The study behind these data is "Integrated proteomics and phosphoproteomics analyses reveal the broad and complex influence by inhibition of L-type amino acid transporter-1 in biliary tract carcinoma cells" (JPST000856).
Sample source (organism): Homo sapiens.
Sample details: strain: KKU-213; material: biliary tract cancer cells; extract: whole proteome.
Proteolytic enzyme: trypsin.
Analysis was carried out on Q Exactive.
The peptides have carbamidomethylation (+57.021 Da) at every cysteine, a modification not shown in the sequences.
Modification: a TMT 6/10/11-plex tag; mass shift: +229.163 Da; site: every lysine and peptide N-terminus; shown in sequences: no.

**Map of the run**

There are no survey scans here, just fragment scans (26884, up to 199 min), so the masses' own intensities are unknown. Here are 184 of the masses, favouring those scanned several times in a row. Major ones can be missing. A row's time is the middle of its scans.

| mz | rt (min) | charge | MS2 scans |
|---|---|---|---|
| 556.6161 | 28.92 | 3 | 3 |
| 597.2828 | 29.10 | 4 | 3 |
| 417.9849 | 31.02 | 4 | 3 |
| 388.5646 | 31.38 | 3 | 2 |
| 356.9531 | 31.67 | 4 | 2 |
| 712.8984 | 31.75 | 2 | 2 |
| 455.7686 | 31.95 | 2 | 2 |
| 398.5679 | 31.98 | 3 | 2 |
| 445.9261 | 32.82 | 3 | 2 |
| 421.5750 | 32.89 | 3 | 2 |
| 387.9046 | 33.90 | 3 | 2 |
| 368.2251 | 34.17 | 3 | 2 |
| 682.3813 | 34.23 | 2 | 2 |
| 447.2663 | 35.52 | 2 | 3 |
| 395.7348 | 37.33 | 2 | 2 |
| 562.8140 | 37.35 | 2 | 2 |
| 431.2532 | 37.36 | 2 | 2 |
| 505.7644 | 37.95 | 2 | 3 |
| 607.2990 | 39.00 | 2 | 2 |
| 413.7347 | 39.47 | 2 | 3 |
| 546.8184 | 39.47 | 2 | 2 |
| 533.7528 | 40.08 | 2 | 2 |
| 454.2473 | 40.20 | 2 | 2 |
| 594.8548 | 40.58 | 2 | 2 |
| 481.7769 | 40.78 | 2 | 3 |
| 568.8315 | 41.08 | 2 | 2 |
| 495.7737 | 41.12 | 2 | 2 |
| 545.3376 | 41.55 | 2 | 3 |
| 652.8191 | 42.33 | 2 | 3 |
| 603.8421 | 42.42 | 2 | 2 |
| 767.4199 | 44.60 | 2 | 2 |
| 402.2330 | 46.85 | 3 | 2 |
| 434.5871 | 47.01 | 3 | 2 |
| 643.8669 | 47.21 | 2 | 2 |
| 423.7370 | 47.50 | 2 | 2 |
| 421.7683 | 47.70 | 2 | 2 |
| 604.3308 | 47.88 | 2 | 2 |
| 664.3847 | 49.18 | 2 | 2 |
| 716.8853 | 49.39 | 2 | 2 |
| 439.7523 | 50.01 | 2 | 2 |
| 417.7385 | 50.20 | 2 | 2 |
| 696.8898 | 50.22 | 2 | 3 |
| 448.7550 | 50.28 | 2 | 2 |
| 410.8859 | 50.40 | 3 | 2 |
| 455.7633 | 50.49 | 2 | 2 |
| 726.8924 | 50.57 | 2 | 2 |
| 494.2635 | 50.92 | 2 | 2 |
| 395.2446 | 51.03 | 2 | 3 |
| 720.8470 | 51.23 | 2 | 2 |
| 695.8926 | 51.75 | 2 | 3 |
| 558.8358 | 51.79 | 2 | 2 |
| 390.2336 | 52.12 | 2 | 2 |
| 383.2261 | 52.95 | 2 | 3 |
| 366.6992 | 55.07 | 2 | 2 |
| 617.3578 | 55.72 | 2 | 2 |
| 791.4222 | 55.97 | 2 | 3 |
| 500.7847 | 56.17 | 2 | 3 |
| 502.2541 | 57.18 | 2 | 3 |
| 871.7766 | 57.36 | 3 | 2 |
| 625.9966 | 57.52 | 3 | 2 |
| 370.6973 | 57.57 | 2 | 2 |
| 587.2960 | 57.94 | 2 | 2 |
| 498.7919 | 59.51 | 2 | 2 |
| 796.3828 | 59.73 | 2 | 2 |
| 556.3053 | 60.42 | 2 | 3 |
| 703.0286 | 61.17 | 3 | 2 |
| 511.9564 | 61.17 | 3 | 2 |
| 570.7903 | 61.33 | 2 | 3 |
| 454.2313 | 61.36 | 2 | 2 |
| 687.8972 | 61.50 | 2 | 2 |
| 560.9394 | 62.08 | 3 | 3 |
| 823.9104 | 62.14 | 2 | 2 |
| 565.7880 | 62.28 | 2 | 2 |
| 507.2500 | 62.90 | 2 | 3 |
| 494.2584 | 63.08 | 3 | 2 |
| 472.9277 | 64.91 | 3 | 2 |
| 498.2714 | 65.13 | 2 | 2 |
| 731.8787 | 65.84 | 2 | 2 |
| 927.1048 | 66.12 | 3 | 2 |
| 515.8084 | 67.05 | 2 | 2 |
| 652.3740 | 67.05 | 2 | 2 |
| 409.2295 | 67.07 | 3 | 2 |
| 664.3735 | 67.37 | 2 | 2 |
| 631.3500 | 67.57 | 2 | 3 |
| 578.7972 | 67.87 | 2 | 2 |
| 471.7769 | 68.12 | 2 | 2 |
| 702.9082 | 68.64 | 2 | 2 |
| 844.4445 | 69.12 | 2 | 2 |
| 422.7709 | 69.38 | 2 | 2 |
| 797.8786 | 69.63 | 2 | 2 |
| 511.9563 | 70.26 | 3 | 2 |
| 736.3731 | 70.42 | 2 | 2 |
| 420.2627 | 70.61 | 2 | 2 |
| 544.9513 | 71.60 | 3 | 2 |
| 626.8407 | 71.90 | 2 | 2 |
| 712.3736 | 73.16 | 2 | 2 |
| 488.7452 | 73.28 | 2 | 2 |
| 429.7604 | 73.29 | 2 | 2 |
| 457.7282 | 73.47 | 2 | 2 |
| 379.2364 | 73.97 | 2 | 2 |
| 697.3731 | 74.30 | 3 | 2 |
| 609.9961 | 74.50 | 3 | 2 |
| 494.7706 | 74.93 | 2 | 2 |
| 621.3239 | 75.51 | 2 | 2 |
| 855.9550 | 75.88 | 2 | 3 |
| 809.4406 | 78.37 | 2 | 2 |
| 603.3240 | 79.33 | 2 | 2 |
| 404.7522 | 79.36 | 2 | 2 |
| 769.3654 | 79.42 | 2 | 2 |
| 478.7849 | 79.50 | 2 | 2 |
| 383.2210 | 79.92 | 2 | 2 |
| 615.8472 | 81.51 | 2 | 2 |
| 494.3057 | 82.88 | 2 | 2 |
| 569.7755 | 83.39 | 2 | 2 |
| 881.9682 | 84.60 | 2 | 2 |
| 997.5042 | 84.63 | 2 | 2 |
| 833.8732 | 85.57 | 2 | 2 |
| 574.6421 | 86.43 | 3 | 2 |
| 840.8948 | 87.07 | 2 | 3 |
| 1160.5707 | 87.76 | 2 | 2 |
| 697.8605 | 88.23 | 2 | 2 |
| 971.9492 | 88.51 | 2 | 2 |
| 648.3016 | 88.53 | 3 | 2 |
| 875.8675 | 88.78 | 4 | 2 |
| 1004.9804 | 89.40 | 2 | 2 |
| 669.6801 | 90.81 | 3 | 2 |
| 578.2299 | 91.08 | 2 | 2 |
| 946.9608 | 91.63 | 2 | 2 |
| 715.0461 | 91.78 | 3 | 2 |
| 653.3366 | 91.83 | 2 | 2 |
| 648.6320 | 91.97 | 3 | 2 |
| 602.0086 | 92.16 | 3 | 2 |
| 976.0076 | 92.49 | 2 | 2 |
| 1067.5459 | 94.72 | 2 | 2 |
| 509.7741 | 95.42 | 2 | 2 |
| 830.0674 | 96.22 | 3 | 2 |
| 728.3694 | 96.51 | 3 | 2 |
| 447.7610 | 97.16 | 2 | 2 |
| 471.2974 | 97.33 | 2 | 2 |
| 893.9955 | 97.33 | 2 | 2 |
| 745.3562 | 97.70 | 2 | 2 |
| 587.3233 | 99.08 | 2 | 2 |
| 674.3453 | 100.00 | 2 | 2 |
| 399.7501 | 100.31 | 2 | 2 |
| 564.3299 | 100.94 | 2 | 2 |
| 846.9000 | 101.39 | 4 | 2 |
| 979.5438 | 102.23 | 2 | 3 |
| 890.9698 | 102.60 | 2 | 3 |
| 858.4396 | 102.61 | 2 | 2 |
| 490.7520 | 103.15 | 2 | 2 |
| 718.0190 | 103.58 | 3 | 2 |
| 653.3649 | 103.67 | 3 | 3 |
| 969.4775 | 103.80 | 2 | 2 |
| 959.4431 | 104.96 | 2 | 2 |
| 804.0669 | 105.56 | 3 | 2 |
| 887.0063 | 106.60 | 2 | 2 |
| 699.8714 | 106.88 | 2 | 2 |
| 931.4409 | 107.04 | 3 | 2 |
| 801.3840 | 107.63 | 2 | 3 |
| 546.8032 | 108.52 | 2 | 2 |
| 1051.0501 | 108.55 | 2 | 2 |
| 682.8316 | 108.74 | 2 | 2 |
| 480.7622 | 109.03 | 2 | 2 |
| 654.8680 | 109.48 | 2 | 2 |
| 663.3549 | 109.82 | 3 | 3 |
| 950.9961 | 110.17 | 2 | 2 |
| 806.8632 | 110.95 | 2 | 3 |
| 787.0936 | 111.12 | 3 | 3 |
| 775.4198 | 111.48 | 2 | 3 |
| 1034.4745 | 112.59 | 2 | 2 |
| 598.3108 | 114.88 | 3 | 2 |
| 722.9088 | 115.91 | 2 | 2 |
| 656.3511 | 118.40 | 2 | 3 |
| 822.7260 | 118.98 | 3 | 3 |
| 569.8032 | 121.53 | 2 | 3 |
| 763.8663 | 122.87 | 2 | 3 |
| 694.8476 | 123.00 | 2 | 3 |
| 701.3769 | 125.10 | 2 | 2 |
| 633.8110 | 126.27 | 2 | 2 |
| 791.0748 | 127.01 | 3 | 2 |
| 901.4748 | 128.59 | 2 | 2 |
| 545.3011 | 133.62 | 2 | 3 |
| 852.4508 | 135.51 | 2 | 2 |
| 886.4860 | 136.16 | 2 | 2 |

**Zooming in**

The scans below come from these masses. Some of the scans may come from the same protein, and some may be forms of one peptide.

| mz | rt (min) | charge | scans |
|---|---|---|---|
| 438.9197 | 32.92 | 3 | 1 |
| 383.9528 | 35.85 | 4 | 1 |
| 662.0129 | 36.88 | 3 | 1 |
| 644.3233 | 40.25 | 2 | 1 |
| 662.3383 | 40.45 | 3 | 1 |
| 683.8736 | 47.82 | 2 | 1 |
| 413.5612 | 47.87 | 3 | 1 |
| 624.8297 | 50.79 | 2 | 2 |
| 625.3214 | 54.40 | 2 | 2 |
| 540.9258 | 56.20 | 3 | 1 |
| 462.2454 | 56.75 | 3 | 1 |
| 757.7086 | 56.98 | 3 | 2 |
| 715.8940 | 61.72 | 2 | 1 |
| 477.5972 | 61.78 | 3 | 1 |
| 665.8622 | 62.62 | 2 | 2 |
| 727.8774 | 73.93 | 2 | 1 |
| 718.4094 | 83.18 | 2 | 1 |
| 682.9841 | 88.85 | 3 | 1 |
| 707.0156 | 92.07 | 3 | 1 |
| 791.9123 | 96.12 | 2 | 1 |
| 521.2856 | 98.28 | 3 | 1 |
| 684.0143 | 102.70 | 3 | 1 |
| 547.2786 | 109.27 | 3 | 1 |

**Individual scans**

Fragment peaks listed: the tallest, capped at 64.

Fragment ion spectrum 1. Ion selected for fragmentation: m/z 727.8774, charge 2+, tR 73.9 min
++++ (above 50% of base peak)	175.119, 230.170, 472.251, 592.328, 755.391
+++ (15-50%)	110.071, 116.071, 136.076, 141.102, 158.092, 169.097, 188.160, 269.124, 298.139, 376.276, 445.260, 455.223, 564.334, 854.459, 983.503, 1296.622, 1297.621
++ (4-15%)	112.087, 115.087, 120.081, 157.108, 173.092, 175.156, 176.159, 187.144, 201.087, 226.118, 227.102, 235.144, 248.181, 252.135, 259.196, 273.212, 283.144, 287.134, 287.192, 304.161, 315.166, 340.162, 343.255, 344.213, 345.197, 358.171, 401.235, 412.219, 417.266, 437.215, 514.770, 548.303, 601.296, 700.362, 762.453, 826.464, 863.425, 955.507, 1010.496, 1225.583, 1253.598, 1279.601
Annotation:
175.119 → y1 +R
304.161 → y2 +E
472.251 → y4 +PA
601.296 → y5 +E
700.362 → y6 +V
863.425 → y7 +Y
1010.496 → y8 +F
287.192 → b1 +G
344.213 → b2 +G
445.260 → b3 +T
592.328 → b4 +F
755.391 → b5 +Y
854.459 → b6 +V
983.503 → b7 +E
157.108 → y1-H2O
158.092 → y1-NH3
287.134 → y2-NH3
358.171 → y3-NH3
455.223 → y4-NH3
259.196 → a1
417.266 → a3
564.334 → a4
826.464 → a6
955.507 → a7
141.102 → internal-PA-CO
169.097 → internal-PA
173.092 → internal-AE-CO
201.087 → internal-AE
227.102 → internal-EP
298.139 → internal-EPA
112.087 → immonium R-NH3
120.081 → immonium F
136.076 → immonium Y
230.170 → cleaved tag
Candidate: GGTFYVEPAER
P(correct): 0.99

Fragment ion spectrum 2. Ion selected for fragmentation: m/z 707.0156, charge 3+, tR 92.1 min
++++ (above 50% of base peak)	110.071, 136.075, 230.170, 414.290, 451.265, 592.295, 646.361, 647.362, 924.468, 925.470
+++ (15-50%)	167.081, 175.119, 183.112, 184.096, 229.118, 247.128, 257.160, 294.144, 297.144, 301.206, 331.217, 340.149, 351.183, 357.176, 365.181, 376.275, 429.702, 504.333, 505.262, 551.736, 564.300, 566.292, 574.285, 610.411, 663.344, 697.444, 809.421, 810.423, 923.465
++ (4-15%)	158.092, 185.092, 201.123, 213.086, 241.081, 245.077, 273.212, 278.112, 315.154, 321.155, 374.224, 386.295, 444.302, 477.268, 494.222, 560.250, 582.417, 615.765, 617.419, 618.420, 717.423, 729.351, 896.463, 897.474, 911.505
Annotation:
175.119 → y1 +R
451.265 → y3 +LY
566.292 → y4 +N(+0.98)
663.344 → y5 +P
374.224 → b2 +SG
505.262 → b3 +M
592.295 → b4 +S
729.351 → b5 +H
365.181 → b5++
429.702 → b6++ +E
494.222 → b7++ +E
551.736 → b8++ +D
615.765 → b9++ +Q
158.092 → y1-NH3
321.155 → y2-NH3
574.285 → b4-H2O
477.268 → a3
564.300 → a4
357.176 → internal-DQL
110.071 → immonium H
136.075 → immonium Y
230.170 → cleaved tag
Candidate: SGMSHEEDQLIPN(+0.98)LYR
P(correct): 0.99

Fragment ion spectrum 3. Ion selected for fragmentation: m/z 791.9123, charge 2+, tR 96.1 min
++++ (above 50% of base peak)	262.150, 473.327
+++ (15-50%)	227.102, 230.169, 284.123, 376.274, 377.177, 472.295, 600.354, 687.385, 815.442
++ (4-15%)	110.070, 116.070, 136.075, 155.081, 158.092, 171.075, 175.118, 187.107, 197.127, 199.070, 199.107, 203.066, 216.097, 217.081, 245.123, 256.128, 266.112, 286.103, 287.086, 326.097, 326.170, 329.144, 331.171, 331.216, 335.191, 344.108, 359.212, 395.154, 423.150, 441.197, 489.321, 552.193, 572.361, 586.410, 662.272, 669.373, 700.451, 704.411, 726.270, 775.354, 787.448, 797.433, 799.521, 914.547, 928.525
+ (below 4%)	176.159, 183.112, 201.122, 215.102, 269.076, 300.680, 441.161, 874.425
Annotation: no ion series assigned
Candidate: unassigned

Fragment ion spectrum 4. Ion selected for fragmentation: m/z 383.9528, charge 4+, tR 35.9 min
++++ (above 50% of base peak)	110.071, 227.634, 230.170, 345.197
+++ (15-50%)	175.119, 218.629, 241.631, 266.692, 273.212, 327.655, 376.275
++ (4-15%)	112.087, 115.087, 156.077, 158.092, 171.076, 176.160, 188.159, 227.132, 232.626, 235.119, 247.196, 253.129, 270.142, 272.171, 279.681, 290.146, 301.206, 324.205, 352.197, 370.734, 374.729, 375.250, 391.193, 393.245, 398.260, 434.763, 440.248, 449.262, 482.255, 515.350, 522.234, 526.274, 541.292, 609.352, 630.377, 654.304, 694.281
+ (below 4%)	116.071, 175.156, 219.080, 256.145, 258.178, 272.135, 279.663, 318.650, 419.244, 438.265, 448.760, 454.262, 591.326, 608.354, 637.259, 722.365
Annotation:
376.275 → y1 +K
266.692 → y2++ +R
324.205 → y3++ +N(+0.98)
374.729 → y4++ +T
440.248 → y5++ +M
526.274 → y7++ +GD
345.197 → b1 +D
482.255 → b2 +H
241.631 → b2++
270.142 → b3++ +G
654.304 → b4 +D
327.655 → b4++
515.350 → y2-NH3
258.178 → y2-NH3++
630.377 → y3-NH3
232.626 → b2-H2O++
318.650 → b4-H2O++
454.262 → a2
272.135 → internal-N(+0.98)R
110.071 → immonium H
112.087 → immonium R-NH3
230.170 → cleaved tag
Candidate: DHGDMTN(+0.98)RK
P(correct): 0.99

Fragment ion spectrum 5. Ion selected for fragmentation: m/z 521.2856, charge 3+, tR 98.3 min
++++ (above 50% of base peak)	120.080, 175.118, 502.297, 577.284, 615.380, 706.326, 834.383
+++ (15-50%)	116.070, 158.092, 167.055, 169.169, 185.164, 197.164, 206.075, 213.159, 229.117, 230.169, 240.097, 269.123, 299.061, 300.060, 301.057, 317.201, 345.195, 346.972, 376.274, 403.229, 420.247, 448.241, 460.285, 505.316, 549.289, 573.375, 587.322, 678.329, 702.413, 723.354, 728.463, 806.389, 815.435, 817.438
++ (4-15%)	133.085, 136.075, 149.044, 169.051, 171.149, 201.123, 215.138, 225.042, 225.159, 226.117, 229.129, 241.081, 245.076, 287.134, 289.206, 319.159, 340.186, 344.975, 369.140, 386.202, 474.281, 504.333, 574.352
Annotation:
175.118 → y1 +R
403.229 → y3 +VE
502.297 → y4 +V
615.380 → y5 +L
728.463 → y6 +L
317.201 → b1 +S
448.241 → b2 +M
577.284 → b3 +E
706.326 → b4 +E
834.383 → b5 +Q
158.092 → y1-NH3
287.134 → y2-NH3
386.202 → y3-NH3
289.206 → a1
420.247 → a2
549.289 → a3
678.329 → a4
806.389 → a5
185.164 → internal-LV-CO
201.123 → internal-VE-CO
213.159 → internal-LV
229.117 → internal-VE
230.169 → cleaved tag
Candidate: SMEEQLLVVER
P(correct): 0.99

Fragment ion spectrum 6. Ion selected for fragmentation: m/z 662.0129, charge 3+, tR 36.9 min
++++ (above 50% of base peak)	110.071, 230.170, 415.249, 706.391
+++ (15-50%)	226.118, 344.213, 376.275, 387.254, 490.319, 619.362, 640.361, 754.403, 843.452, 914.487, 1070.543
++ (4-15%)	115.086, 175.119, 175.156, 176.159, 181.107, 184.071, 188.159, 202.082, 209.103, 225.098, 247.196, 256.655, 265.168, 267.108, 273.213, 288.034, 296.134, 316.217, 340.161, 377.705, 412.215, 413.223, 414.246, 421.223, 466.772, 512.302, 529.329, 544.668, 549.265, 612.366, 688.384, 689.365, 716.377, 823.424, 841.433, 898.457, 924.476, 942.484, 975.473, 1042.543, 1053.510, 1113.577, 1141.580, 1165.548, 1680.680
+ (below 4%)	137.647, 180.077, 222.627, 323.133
Annotation:
376.275 → y1 +K
490.319 → y2 +N
619.362 → y3 +E
706.391 → y4 +S
843.452 → y5 +H
914.487 → y6 +A
1042.543 → y7 +Q
344.213 → b1 +N
415.249 → b2 +A
512.302 → b3 +P
640.361 → b4 +Q
754.403 → b5 +N
841.433 → b6 +S
942.484 → b7 +T
1070.543 → b8 +Q
1141.580 → b9 +A
688.384 → y4-H2O
689.365 → y4-NH3
413.223 → y5-H2O++
823.424 → b6-H2O
924.476 → b7-H2O
1053.510 → b8-NH3
316.217 → a1
387.254 → a2
612.366 → a4
1113.577 → a9
181.107 → internal-AH-CO
184.071 → internal-NS-H2O
202.082 → internal-NS
209.103 → internal-AH
225.098 → internal-HS
226.118 → internal-PQ
296.134 → internal-AHS
340.161 → internal-PQN
110.071 → immonium H
230.170 → cleaved tag
Candidate: NAPQNSTQAHSENK
P(correct): 0.99

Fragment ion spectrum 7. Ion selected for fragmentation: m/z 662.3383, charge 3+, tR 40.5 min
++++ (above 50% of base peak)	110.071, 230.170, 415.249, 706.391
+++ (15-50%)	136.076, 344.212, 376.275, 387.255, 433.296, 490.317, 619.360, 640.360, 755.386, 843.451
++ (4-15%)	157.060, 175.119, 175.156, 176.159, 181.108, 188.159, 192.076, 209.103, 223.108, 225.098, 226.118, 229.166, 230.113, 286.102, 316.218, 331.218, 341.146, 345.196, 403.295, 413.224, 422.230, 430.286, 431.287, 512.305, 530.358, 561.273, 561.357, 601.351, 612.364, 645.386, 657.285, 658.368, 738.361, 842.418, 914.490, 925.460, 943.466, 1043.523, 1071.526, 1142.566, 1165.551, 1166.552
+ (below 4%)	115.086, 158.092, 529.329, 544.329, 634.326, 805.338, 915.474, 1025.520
Against scan 6, this peptide measures about 0.98 Da heavier. Recurring here: scan 6's b3, b4, y1, y2, y3, y4, y5 and y6. Moved by the same mass: scan 6's b5 to 755.386, b6 to 842.418, b7 to 943.466, b8 to 1071.526, b9 to 1142.566.
Annotation:
376.275 → y1 +K
490.317 → y2 +N
619.360 → y3 +E
706.391 → y4 +S
843.451 → y5 +H
422.230 → y5++
914.490 → y6 +A
344.212 → b1 +N
415.249 → b2 +A
512.305 → b3 +P
640.360 → b4 +Q
755.386 → b5 +N(+0.98)
842.418 → b6 +S
943.466 → b7 +T
1071.526 → b8 +Q
1142.566 → b9 +A
601.351 → y3-H2O
413.224 → y5-H2O++
1025.520 → y7-NH3
738.361 → b5-NH3
925.460 → b7-H2O
316.218 → a1
387.255 → a2
612.364 → a4
915.474 → a7
1043.523 → a8
181.108 → internal-AH-CO
209.103 → internal-AH
225.098 → internal-HS
226.118 → internal-PQ
230.113 → internal-TQ
341.146 → internal-PQN(+0.98)
657.285 → internal-PQN(+0.98)STQ
110.071 → immonium H
230.170 → cleaved tag
Candidate: NAPQN(+0.98)STQAHSENK
P(correct): 0.99

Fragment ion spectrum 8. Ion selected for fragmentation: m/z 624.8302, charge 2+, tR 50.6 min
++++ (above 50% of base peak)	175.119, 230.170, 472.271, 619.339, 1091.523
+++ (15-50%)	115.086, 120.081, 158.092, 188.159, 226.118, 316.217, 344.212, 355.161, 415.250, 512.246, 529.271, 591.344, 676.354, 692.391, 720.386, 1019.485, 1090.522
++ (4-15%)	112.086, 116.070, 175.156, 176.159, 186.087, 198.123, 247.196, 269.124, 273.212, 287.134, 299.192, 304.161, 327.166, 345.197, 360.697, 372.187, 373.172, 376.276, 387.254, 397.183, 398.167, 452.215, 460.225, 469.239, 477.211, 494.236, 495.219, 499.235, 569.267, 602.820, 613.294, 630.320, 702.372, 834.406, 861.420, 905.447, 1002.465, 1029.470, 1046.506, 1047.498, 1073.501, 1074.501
Annotation:
175.119 → y1 +R
304.161 → y2 +E
529.271 → y4 +PQ
630.320 → y5 +T
834.406 → y7 +GF
905.447 → y8 +A
344.212 → b1 +N
415.250 → b2 +A
472.271 → b3 +G
619.339 → b4 +F
720.386 → b5 +T
158.092 → y1-NH3
287.134 → y2-NH3
512.246 → y4-NH3
613.294 → y5-NH3
702.372 → b5-H2O
316.217 → a1
387.254 → a2
591.344 → a4
692.391 → a5
198.123 → internal-PQ-CO
226.118 → internal-PQ
327.166 → internal-TPQ
355.161 → internal-PQE
112.086 → immonium R-NH3
120.081 → immonium F
230.170 → cleaved tag
Candidate: NAGFTPQER
P(correct): 0.99

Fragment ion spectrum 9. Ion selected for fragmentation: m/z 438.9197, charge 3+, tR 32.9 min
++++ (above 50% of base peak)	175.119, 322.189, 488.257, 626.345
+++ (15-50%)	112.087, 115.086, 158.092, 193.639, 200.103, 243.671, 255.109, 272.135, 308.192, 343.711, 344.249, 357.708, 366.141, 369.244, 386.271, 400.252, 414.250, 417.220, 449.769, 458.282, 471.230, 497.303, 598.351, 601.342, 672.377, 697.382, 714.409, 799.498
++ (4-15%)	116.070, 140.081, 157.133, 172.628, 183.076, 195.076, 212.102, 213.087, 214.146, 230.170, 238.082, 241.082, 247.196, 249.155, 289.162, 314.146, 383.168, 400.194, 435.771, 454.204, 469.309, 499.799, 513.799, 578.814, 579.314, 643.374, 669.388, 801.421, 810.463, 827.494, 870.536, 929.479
Annotation:
175.119 → y1 +R
289.162 → y2 +N
417.220 → y3 +Q
488.257 → y4 +A
601.342 → y5 +I
672.377 → y6 +A
801.421 → y7 +E
929.479 → y8 +Q
386.271 → b1 +R
193.639 → b1++
643.374 → b3 +QE
322.189 → b3++
714.409 → b4 +A
357.708 → b4++
827.494 → b5 +I
414.250 → b5++
449.769 → b6++ +A
513.799 → b7++ +Q
158.092 → y1-NH3
272.135 → y2-NH3
400.194 → y3-NH3
471.230 → y4-NH3
497.303 → b2-NH3
249.155 → b2-NH3++
626.345 → b3-NH3
697.382 → b4-NH3
810.463 → b5-NH3
799.498 → a5
200.103 → internal-AQ
314.146 → internal-AQN
112.087 → immonium R-NH3
230.170 → cleaved tag
Candidate: RQEAIAQNR
P(correct): 0.99

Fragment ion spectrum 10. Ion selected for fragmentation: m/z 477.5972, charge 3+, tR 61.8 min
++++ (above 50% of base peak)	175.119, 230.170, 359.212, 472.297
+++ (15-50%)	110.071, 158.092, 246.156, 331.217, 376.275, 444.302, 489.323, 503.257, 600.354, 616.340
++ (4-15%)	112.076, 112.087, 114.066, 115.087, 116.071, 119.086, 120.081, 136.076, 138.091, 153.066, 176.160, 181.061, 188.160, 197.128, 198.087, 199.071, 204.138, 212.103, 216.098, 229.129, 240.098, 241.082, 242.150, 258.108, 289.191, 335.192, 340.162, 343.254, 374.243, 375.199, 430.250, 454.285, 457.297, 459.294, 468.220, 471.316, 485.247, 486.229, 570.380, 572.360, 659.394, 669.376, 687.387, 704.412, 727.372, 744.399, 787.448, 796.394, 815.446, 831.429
Annotation:
175.119 → y1 +R
246.156 → y2 +A
375.199 → y3 +E
503.257 → y4 +Q
616.340 → y5 +I
744.399 → y6 +Q
831.429 → y7 +S
359.212 → b1 +E
472.297 → b2 +L
600.354 → b3 +Q
687.387 → b4 +S
815.446 → b5 +Q
158.092 → y1-NH3
229.129 → y2-NH3
485.247 → y4-H2O
486.229 → y4-NH3
727.372 → y6-NH3
454.285 → b2-H2O
669.376 → b4-H2O
331.217 → a1
444.302 → a2
572.360 → a3
659.394 → a4
787.448 → a5
198.087 → internal-QS-H2O
216.098 → internal-QS
240.098 → internal-QE-H2O
242.150 → internal-LQ
258.108 → internal-QE
112.087 → immonium R-NH3
230.170 → cleaved tag
Candidate: ELQSQIQEAR
P(correct): 0.99

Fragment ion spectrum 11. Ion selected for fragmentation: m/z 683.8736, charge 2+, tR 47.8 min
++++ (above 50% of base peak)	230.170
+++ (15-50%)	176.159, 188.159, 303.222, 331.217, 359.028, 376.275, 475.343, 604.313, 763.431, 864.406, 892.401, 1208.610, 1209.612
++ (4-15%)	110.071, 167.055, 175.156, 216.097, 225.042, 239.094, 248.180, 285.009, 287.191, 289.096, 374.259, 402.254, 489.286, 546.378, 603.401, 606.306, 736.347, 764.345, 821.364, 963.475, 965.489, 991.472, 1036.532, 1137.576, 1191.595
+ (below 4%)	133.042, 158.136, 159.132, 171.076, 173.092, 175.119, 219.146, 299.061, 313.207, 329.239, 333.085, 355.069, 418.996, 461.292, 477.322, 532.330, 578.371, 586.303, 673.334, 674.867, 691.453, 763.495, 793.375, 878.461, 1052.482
Annotation:
376.275 → y1 +K
475.343 → y2 +V
546.378 → y3 +A
603.401 → y4 +G
763.431 → y5 +C
878.461 → y6 +D
965.489 → y7 +S
1036.532 → y8 +A
331.217 → b1 +T
402.254 → b2 +A
489.286 → b3 +S
604.313 → b4 +D
764.345 → b5 +C
821.364 → b6 +G
892.401 → b7 +A
991.472 → b8 +V
586.303 → b4-H2O
303.222 → a1
374.259 → a2
461.292 → a3
736.347 → a5
793.375 → a6
864.406 → a7
963.475 → a8
674.867 → p-H2O++
289.096 → internal-CGA
333.085 → internal-DCG
133.042 → immonium C(cam)
230.170 → cleaved tag
Candidate: TASDCGAVK
P(correct): 0.99

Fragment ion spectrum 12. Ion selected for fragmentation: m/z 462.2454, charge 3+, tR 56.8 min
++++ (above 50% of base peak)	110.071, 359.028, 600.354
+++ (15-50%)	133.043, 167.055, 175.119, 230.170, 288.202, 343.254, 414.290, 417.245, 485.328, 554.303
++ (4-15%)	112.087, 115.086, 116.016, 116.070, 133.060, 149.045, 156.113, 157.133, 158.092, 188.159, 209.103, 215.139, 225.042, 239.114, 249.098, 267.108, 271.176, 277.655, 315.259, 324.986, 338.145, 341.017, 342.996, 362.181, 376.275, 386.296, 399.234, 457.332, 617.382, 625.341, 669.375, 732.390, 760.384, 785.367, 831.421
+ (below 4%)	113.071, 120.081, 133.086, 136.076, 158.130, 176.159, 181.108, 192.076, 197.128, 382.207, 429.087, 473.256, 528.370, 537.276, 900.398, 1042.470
Annotation:
175.119 → y1 +R
288.202 → y2 +L
417.245 → y3 +E
554.303 → y4 +H
277.655 → y4++
625.341 → y5 +A
785.367 → y6 +C
900.398 → y7 +D
1042.470 → y9 +AA
343.254 → b1 +L
414.290 → b2 +A
485.328 → b3 +A
600.354 → b4 +D
760.384 → b5 +C
831.421 → b6 +A
158.092 → y1-NH3
271.176 → y2-NH3
399.234 → y3-H2O
537.276 → y4-NH3
315.259 → a1
386.296 → a2
457.332 → a3
732.390 → a5
181.108 → internal-AH-CO
209.103 → internal-AH
239.114 → internal-HE-CO
249.098 → internal-HE-H2O
267.108 → internal-HE
338.145 → internal-AHE
110.071 → immonium H
112.087 → immonium R-NH3
133.043 → immonium C(cam)
230.170 → cleaved tag
Candidate: LAADCAHELR
P(correct): 0.99

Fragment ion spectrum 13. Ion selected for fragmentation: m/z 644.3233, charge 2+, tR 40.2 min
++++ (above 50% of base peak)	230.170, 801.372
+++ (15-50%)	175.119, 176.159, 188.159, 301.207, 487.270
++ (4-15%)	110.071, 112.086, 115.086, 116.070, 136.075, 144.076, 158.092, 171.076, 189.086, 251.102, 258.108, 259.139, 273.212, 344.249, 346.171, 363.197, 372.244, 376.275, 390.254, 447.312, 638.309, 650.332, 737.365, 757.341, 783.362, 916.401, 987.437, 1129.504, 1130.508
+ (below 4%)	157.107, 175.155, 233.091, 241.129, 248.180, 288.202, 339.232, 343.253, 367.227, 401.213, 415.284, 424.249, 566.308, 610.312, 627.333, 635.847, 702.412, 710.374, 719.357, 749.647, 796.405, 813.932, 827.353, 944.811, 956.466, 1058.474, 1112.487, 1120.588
Annotation:
175.119 → y1 +R
363.197 → y3 +ST
638.309 → y6 +SST
801.372 → y7 +Y
916.401 → y8 +N(+0.98)
987.437 → y9 +A
301.207 → b1 +A
372.244 → b2 +A
487.270 → b3 +N(+0.98)
650.332 → b4 +Y
737.365 → b5 +S
157.107 → y1-H2O
158.092 → y1-NH3
259.139 → y2-NH3
346.171 → y3-NH3
783.362 → y7-H2O
719.357 → b5-H2O
273.212 → a1
344.249 → a2
171.076 → internal-ST-H2O
189.086 → internal-ST
233.091 → internal-YS-H2O
251.102 → internal-YS
112.086 → immonium R-NH3
136.075 → immonium Y
230.170 → cleaved tag
Candidate: AAN(+0.98)YSSTSTR
P(correct): 0.99

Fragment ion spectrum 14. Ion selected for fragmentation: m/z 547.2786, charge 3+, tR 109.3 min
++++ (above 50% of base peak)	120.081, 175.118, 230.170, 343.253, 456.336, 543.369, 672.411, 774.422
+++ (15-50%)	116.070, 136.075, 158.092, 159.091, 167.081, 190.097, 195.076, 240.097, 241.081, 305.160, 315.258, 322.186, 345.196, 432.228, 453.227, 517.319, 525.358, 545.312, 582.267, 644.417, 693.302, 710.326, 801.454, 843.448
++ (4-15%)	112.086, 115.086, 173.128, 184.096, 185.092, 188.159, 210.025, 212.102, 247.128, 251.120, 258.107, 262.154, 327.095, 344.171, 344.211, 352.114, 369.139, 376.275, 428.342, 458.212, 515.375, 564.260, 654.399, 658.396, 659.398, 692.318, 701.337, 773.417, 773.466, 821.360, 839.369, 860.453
Annotation:
175.118 → y1 +R
322.186 → y2 +F
453.227 → y3 +M
582.267 → y4 +E
710.326 → y5 +Q
839.369 → y6 +E
343.253 → b1 +I
456.336 → b2 +L
543.369 → b3 +S
672.411 → b4 +E
801.454 → b5 +E
158.092 → y1-NH3
305.160 → y2-NH3
564.260 → y4-H2O
692.318 → y5-H2O
693.302 → y5-NH3
821.360 → y6-H2O
525.358 → b3-H2O
654.399 → b4-H2O
315.258 → a1
428.342 → a2
515.375 → a3
644.417 → a4
240.097 → internal-EQ-H2O
258.107 → internal-EQ
112.086 → immonium R-NH3
120.081 → immonium F
230.170 → cleaved tag
Candidate: ILSEEEQEMFR
P(correct): 0.99
Probable co-eluting peptide: DSLIDSLT, charge 2, m/z 546.80; its peaks: b2 432.228, b3 545.312, b4 658.396, b5 773.417, b6 860.453

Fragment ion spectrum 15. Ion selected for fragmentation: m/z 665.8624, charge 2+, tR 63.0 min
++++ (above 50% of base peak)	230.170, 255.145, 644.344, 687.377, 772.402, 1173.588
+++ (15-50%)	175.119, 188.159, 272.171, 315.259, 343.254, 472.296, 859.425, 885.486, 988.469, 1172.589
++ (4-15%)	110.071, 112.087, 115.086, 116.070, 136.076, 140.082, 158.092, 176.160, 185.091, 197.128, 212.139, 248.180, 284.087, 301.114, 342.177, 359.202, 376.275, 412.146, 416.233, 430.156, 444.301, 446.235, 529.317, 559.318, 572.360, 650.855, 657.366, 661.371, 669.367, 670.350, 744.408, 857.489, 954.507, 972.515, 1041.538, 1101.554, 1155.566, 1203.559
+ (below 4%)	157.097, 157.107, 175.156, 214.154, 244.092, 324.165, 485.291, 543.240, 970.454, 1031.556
Annotation:
175.119 → y1 +R
272.171 → y2 +P
359.202 → y3 +S
446.235 → y4 +S
559.318 → y5 +I
687.377 → y6 +Q
859.425 → y8 +GD
988.469 → y9 +E
343.254 → b1 +L
472.296 → b2 +E
529.317 → b3 +G
644.344 → b4 +D
772.402 → b5 +Q
885.486 → b6 +I
972.515 → b7 +S
157.107 → y1-H2O
158.092 → y1-NH3
255.145 → y2-NH3
342.177 → y3-NH3
669.367 → y6-H2O
670.350 → y6-NH3
970.454 → y9-H2O
954.507 → b7-H2O
1041.538 → b8-H2O
315.259 → a1
444.301 → a2
744.408 → a5
857.489 → a6
157.097 → internal-SP-CO
185.091 → internal-SP
244.092 → internal-DQ
301.114 → internal-GDQ
430.156 → internal-EGDQ
112.087 → immonium R-NH3
230.170 → cleaved tag
Candidate: LEGDQISSPR
P(correct): 0.99

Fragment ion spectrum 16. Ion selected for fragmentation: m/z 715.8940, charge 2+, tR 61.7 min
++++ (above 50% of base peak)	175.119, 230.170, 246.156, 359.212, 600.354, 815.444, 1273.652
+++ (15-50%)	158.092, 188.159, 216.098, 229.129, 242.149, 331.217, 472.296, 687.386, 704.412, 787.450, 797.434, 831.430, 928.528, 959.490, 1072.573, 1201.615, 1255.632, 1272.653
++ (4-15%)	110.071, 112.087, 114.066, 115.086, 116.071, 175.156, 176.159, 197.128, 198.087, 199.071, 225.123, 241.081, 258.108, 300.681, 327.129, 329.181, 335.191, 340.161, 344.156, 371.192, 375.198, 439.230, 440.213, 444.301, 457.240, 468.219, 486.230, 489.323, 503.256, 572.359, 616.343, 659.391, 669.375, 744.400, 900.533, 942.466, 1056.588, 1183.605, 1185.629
Same neutral mass as scan 10, at another charge and at about the same time. Recurring here: scan 10's b5, y1, y2, y3, y4, y5, y6 and y7.
Annotation:
175.119 → y1 +R
246.156 → y2 +A
375.198 → y3 +E
503.256 → y4 +Q
616.343 → y5 +I
744.400 → y6 +Q
831.430 → y7 +S
959.490 → y8 +Q
1072.573 → y9 +L
359.212 → b1 +E
472.296 → b2 +L
600.354 → b3 +Q
687.386 → b4 +S
815.444 → b5 +Q
928.528 → b6 +I
1056.588 → b7 +Q
1185.629 → b8 +E
158.092 → y1-NH3
229.129 → y2-NH3
486.230 → y4-NH3
942.466 → y8-NH3
669.375 → b4-H2O
797.434 → b5-H2O
331.217 → a1
444.301 → a2
572.359 → a3
659.391 → a4
787.450 → a5
900.533 → a6
198.087 → internal-QS-H2O
216.098 → internal-QS
242.149 → internal-LQ
258.108 → internal-QE
329.181 → internal-LQS
344.156 → internal-QSQ
371.192 → internal-IQE
457.240 → internal-LQSQ
112.087 → immonium R-NH3
230.170 → cleaved tag
Candidate: ELQSQIQEAR
P(correct): 0.99

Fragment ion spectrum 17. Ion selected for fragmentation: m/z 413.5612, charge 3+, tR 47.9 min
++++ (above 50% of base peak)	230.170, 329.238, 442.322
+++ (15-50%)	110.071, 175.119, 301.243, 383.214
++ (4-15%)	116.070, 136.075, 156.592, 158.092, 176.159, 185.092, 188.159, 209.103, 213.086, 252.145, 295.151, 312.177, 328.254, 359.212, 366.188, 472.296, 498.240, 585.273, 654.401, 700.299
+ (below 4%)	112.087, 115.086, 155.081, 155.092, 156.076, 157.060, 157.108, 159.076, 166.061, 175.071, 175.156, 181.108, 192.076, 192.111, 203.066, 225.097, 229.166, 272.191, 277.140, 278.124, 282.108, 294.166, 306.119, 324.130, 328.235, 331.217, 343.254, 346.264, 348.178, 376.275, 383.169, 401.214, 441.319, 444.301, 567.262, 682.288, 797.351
Annotation:
175.119 → y1 +R
312.177 → y2 +H
156.592 → y2++
383.214 → y3 +A
192.111 → y3++
498.240 → y4 +D
585.273 → y5 +S
700.299 → y6 +D
797.351 → y7 +P
329.238 → b1 +V
442.322 → b2 +I
654.401 → b4 +PD
157.108 → y1-H2O
158.092 → y1-NH3
294.166 → y2-H2O
295.151 → y2-NH3
366.188 → y3-NH3
567.262 → y5-H2O
682.288 → y6-H2O
301.243 → a1
175.071 → internal-DS-CO
181.108 → internal-AH-CO
185.092 → internal-PD-CO
203.066 → internal-DS
209.103 → internal-AH
213.086 → internal-PD
324.130 → internal-DAH
110.071 → immonium H
112.087 → immonium R-NH3
230.170 → cleaved tag
Candidate: VIPDSDAHR
P(correct): 0.99

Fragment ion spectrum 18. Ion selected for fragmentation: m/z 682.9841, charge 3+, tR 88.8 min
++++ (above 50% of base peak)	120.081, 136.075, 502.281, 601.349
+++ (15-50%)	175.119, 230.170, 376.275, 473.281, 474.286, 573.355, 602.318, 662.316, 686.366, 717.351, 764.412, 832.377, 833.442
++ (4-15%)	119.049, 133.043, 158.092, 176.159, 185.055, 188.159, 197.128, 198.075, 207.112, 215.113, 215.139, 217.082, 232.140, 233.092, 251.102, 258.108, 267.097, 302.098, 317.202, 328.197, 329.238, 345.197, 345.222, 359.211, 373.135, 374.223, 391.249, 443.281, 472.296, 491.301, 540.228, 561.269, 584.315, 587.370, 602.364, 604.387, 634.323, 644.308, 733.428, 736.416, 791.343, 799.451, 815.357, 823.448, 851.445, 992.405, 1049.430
Annotation:
175.119 → y1 +R
232.140 → y2 +G
345.222 → y3 +L
473.281 → y5 +GA
717.351 → y7 +DE
832.377 → y8 +N(+0.98)
992.405 → y9 +C
1049.430 → y10 +G
317.202 → b1 +S
374.223 → b2 +G
502.281 → b3 +Q
601.349 → b4 +V
764.412 → b5 +Y
851.445 → b6 +S
158.092 → y1-NH3
215.113 → y2-NH3
328.197 → y3-NH3
815.357 → y8-NH3
474.286 → a3
573.355 → a4
736.416 → a5
823.448 → a6
233.092 → internal-YS-H2O
251.102 → internal-YS
258.108 → internal-EGA
302.098 → internal-DEG
373.135 → internal-DEGA
120.081 → immonium F
133.043 → immonium C(cam)
136.075 → immonium Y
230.170 → cleaved tag
Candidate: SGQVYSFGCN(+0.98)DEGALGR
P(correct): 0.99

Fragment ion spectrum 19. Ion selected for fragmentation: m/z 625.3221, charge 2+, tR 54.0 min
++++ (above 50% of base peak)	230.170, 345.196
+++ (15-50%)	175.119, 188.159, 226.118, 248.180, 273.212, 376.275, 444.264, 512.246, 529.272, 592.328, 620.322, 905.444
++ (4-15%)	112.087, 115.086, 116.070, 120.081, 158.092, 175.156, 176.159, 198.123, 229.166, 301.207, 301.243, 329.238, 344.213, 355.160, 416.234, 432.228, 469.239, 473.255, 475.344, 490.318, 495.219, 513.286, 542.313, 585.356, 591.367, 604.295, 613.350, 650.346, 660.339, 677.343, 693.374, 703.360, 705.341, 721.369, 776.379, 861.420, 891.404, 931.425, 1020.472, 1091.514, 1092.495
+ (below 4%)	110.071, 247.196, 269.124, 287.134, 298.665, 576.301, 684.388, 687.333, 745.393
Against scan 8, the neutral mass is about 0.98 Da heavier. Shared peaks include that scan's y1, y4 and y8. Moved by the same mass: scan 8's b1 to 345.196, b2 to 416.234, b3 to 473.255, b4 to 620.322, b5 to 721.369.
Annotation:
175.119 → y1 +R
529.272 → y4 +PQE
905.444 → y8
345.196 → b1 +N(+0.98)
416.234 → b2 +A
473.255 → b3 +G
620.322 → b4 +F
721.369 → b5 +T
158.092 → y1-NH3
287.134 → y2-NH3
512.246 → y4-NH3
703.360 → b5-H2O
592.328 → a4
693.374 → a5
355.160 → internal-PQE
112.087 → immonium R-NH3
120.081 → immonium F
230.170 → cleaved tag
Candidate: N(+0.98)AGFTPQER
P(correct): 0.99

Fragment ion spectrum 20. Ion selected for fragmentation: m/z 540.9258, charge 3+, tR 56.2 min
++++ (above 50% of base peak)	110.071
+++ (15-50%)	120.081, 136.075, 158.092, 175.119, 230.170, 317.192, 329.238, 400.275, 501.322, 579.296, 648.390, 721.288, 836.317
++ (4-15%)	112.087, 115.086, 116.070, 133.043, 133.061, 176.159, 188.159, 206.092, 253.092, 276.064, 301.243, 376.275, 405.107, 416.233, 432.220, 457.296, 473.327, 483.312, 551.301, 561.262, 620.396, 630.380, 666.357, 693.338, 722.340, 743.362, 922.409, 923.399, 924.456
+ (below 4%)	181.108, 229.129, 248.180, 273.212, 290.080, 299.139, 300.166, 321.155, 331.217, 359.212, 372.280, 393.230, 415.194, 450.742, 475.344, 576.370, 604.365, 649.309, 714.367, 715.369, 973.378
Annotation:
175.119 → y1 +R
317.192 → y3 +AA
432.220 → y4 +D
561.262 → y5 +E
721.288 → y6 +C
836.317 → y7 +D
973.378 → y8 +H
329.238 → b1 +V
400.275 → b2 +A
501.322 → b3 +T
648.390 → b4 +F
393.230 → b5++ +H
450.742 → b6++ +D
158.092 → y1-NH3
229.129 → y2-NH3
300.166 → y3-NH3
415.194 → y4-NH3
483.312 → b3-H2O
630.380 → b4-H2O
301.243 → a1
372.280 → a2
473.327 → a3
620.396 → a4
253.092 → internal-HD
276.064 → internal-DC
290.080 → internal-CE
405.107 → internal-DCE
110.071 → immonium H
112.087 → immonium R-NH3
120.081 → immonium F
133.043 → immonium C(cam)
230.170 → cleaved tag
Candidate: VATFHDCEDAAR
P(correct): 0.99

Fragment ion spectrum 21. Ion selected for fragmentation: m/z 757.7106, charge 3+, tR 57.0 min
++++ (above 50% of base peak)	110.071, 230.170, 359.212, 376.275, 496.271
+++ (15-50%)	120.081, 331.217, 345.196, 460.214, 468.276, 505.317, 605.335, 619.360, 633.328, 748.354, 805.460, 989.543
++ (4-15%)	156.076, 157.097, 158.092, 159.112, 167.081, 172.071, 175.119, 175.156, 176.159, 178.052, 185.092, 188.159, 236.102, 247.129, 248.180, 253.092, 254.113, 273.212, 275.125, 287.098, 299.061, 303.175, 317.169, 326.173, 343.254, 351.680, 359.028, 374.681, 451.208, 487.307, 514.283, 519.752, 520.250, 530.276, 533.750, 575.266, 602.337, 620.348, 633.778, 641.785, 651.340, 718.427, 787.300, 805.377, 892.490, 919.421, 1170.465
Annotation:
376.275 → y1 +K
505.317 → y2 +E
619.360 → y3 +N
718.427 → y4 +V
805.460 → y5 +S
892.490 → y6 +S
989.543 → y7 +P
359.212 → b1 +E
496.271 → b2 +H
633.328 → b3 +H
317.169 → b3++
748.354 → b4 +N(+0.98)
374.681 → b4++
805.377 → b5 +G
919.421 → b6 +N
460.214 → b6++
533.750 → b7++ +F
641.785 → b9++ +TD
487.307 → y2-H2O
602.337 → y3-NH3
451.208 → b6-H2O++
575.266 → b8-H2O++
331.217 → a1
468.276 → a2
605.335 → a3
157.097 → internal-PS-CO
167.081 → internal-PS-H2O
172.071 → internal-GN
185.092 → internal-PS
247.129 → internal-HH-CO
253.092 → internal-HN(+0.98)
275.125 → internal-HH
287.098 → internal-N(+0.98)GN
110.071 → immonium H
120.081 → immonium F
230.170 → cleaved tag
Candidate: EHHN(+0.98)GNFTDPSSVNEK
P(correct): 0.90

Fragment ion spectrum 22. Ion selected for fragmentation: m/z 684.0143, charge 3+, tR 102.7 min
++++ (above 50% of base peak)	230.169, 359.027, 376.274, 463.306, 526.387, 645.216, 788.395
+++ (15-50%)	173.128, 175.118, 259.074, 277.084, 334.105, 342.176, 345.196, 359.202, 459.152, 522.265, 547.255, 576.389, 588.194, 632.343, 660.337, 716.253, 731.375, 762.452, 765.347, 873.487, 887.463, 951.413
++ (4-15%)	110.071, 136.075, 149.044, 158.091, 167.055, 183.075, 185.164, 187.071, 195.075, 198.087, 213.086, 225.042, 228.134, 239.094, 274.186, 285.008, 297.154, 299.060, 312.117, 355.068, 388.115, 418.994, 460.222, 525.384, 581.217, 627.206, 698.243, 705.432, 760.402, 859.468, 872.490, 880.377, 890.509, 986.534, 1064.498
Annotation:
175.118 → y1 +R
359.202 → y3 +PS
522.265 → y4 +Y
765.347 → y6 +NE
880.377 → y7 +D
951.413 → y8 +A
1064.498 → y9 +I
345.196 → b1 +N(+0.98)
460.222 → b2 +D
547.255 → b3 +S
660.337 → b4 +L
731.375 → b5 +A
788.395 → b6 +G
887.463 → b7 +V
986.534 → b8 +V
158.091 → y1-NH3
342.176 → y3-NH3
632.343 → a4
760.402 → a6
859.468 → a7
228.134 → internal-AGV
136.075 → immonium Y
230.169 → cleaved tag
Candidate: N(+0.98)DSLAGVVIADNEYPSR
P(correct): 0.99

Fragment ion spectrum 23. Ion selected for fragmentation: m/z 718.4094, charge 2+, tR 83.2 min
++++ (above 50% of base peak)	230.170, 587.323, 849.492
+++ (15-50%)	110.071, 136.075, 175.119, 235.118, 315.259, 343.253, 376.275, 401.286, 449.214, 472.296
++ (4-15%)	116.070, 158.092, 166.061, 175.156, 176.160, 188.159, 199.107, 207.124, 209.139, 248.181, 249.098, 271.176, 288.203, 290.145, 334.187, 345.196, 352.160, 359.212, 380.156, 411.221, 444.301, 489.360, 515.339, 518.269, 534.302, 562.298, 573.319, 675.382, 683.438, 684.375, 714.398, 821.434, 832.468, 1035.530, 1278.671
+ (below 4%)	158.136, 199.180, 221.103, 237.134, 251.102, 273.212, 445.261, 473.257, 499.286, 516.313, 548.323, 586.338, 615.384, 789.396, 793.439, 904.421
Annotation:
175.119 → y1 +R
288.203 → y2 +I
401.286 → y3 +I
516.313 → y4 +D
615.384 → y5 +V
849.492 → y7 +PH
343.253 → b1 +L
472.296 → b2 +E
587.323 → b3 +D
684.375 → b4 +P
821.434 → b5 +H
411.221 → b5++
1035.530 → b7 +VD
518.269 → b7++
158.092 → y1-NH3
271.176 → y2-NH3
499.286 → y4-NH3
832.468 → y7-NH3
315.259 → a1
444.301 → a2
793.439 → a5
207.124 → internal-PH-CO
209.139 → internal-HV-CO
235.118 → internal-PH
237.134 → internal-HV
334.187 → internal-PHV
352.160 → internal-HVD
449.214 → internal-DPHV
562.298 → internal-PHVDI
675.382 → internal-PHVDII
110.071 → immonium H
230.170 → cleaved tag
Candidate: LEDPHVDIIR
P(correct): 0.99

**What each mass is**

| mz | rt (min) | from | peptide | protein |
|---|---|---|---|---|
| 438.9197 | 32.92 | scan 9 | RQEAIAQNR | PRPF8 |
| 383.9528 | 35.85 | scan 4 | DHGDMTN(+0.98)RK | PRPF8 |
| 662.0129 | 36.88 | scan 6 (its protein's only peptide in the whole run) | NAPQNSTQAHSENK | ISG20L2 (rests on one peptide) |
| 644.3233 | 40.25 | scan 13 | AAN(+0.98)YSSTSTR | TMEM43 |
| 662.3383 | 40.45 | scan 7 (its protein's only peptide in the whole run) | NAPQN(+0.98)STQAHSENK | ISG20L2 (rests on one peptide) |
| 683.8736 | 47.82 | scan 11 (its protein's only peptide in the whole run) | TASDCGAVK | PSAP (rests on one peptide) |
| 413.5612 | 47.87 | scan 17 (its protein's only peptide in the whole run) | VIPDSDAHR | PDZD11 (rests on one peptide) |
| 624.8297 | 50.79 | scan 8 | NAGFTPQER | APEX1 |
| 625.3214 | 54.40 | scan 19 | N(+0.98)AGFTPQER | APEX1 |
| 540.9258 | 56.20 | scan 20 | VATFHDCEDAAR | DPM3 |
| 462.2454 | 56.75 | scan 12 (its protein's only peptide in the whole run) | LAADCAHELR | DHRS1 (rests on one peptide) |
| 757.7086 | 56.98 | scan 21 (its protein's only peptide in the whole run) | EHHN(+0.98)GNFTDPSSVNEK | VMP1 (rests on one peptide) |
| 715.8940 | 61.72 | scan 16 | ELQSQIQEAR | DPM3 |
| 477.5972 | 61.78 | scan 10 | ELQSQIQEAR | DPM3 |
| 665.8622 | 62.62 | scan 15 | LEGDQISSPR | UPP1 |
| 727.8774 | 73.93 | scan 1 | GGTFYVEPAER | ADAM10 |
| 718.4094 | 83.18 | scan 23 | LEDPHVDIIR | TMEM43 |
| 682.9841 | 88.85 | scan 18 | SGQVYSFGCN(+0.98)DEGALGR | RCC1 |
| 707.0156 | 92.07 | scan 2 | SGMSHEEDQLIPN(+0.98)LYR | PRPF8 |
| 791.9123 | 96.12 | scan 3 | unknown | - |
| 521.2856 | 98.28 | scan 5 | SMEEQLLVVER | NOP14 |
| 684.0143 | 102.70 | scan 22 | N(+0.98)DSLAGVVIADNEYPSR | YKT6 |
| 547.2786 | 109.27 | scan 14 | ILSEEEQEMFR | PKN2 |

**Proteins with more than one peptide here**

- Scans 2, 4 and 9: 3 peptides of Pre-mRNA-processing-splicing factor 8 (PRPF8, Q6P2Q9). These scans cover residues 72-80, 1355-1370 and 1393-1401 of its 2335 residues.
- Scans 10, 16 and 20: 2 peptides of Dolichol-phosphate mannosyltransferase subunit 3 (DPM3, Q9P2X0). These scans cover residues 61-82 of its 92 residues.
- Scans 13 and 23: 2 peptides of Transmembrane protein 43 (TMEM43, Q9BTV4). These scans cover residues 2-11 and 211-220 of its 400 residues.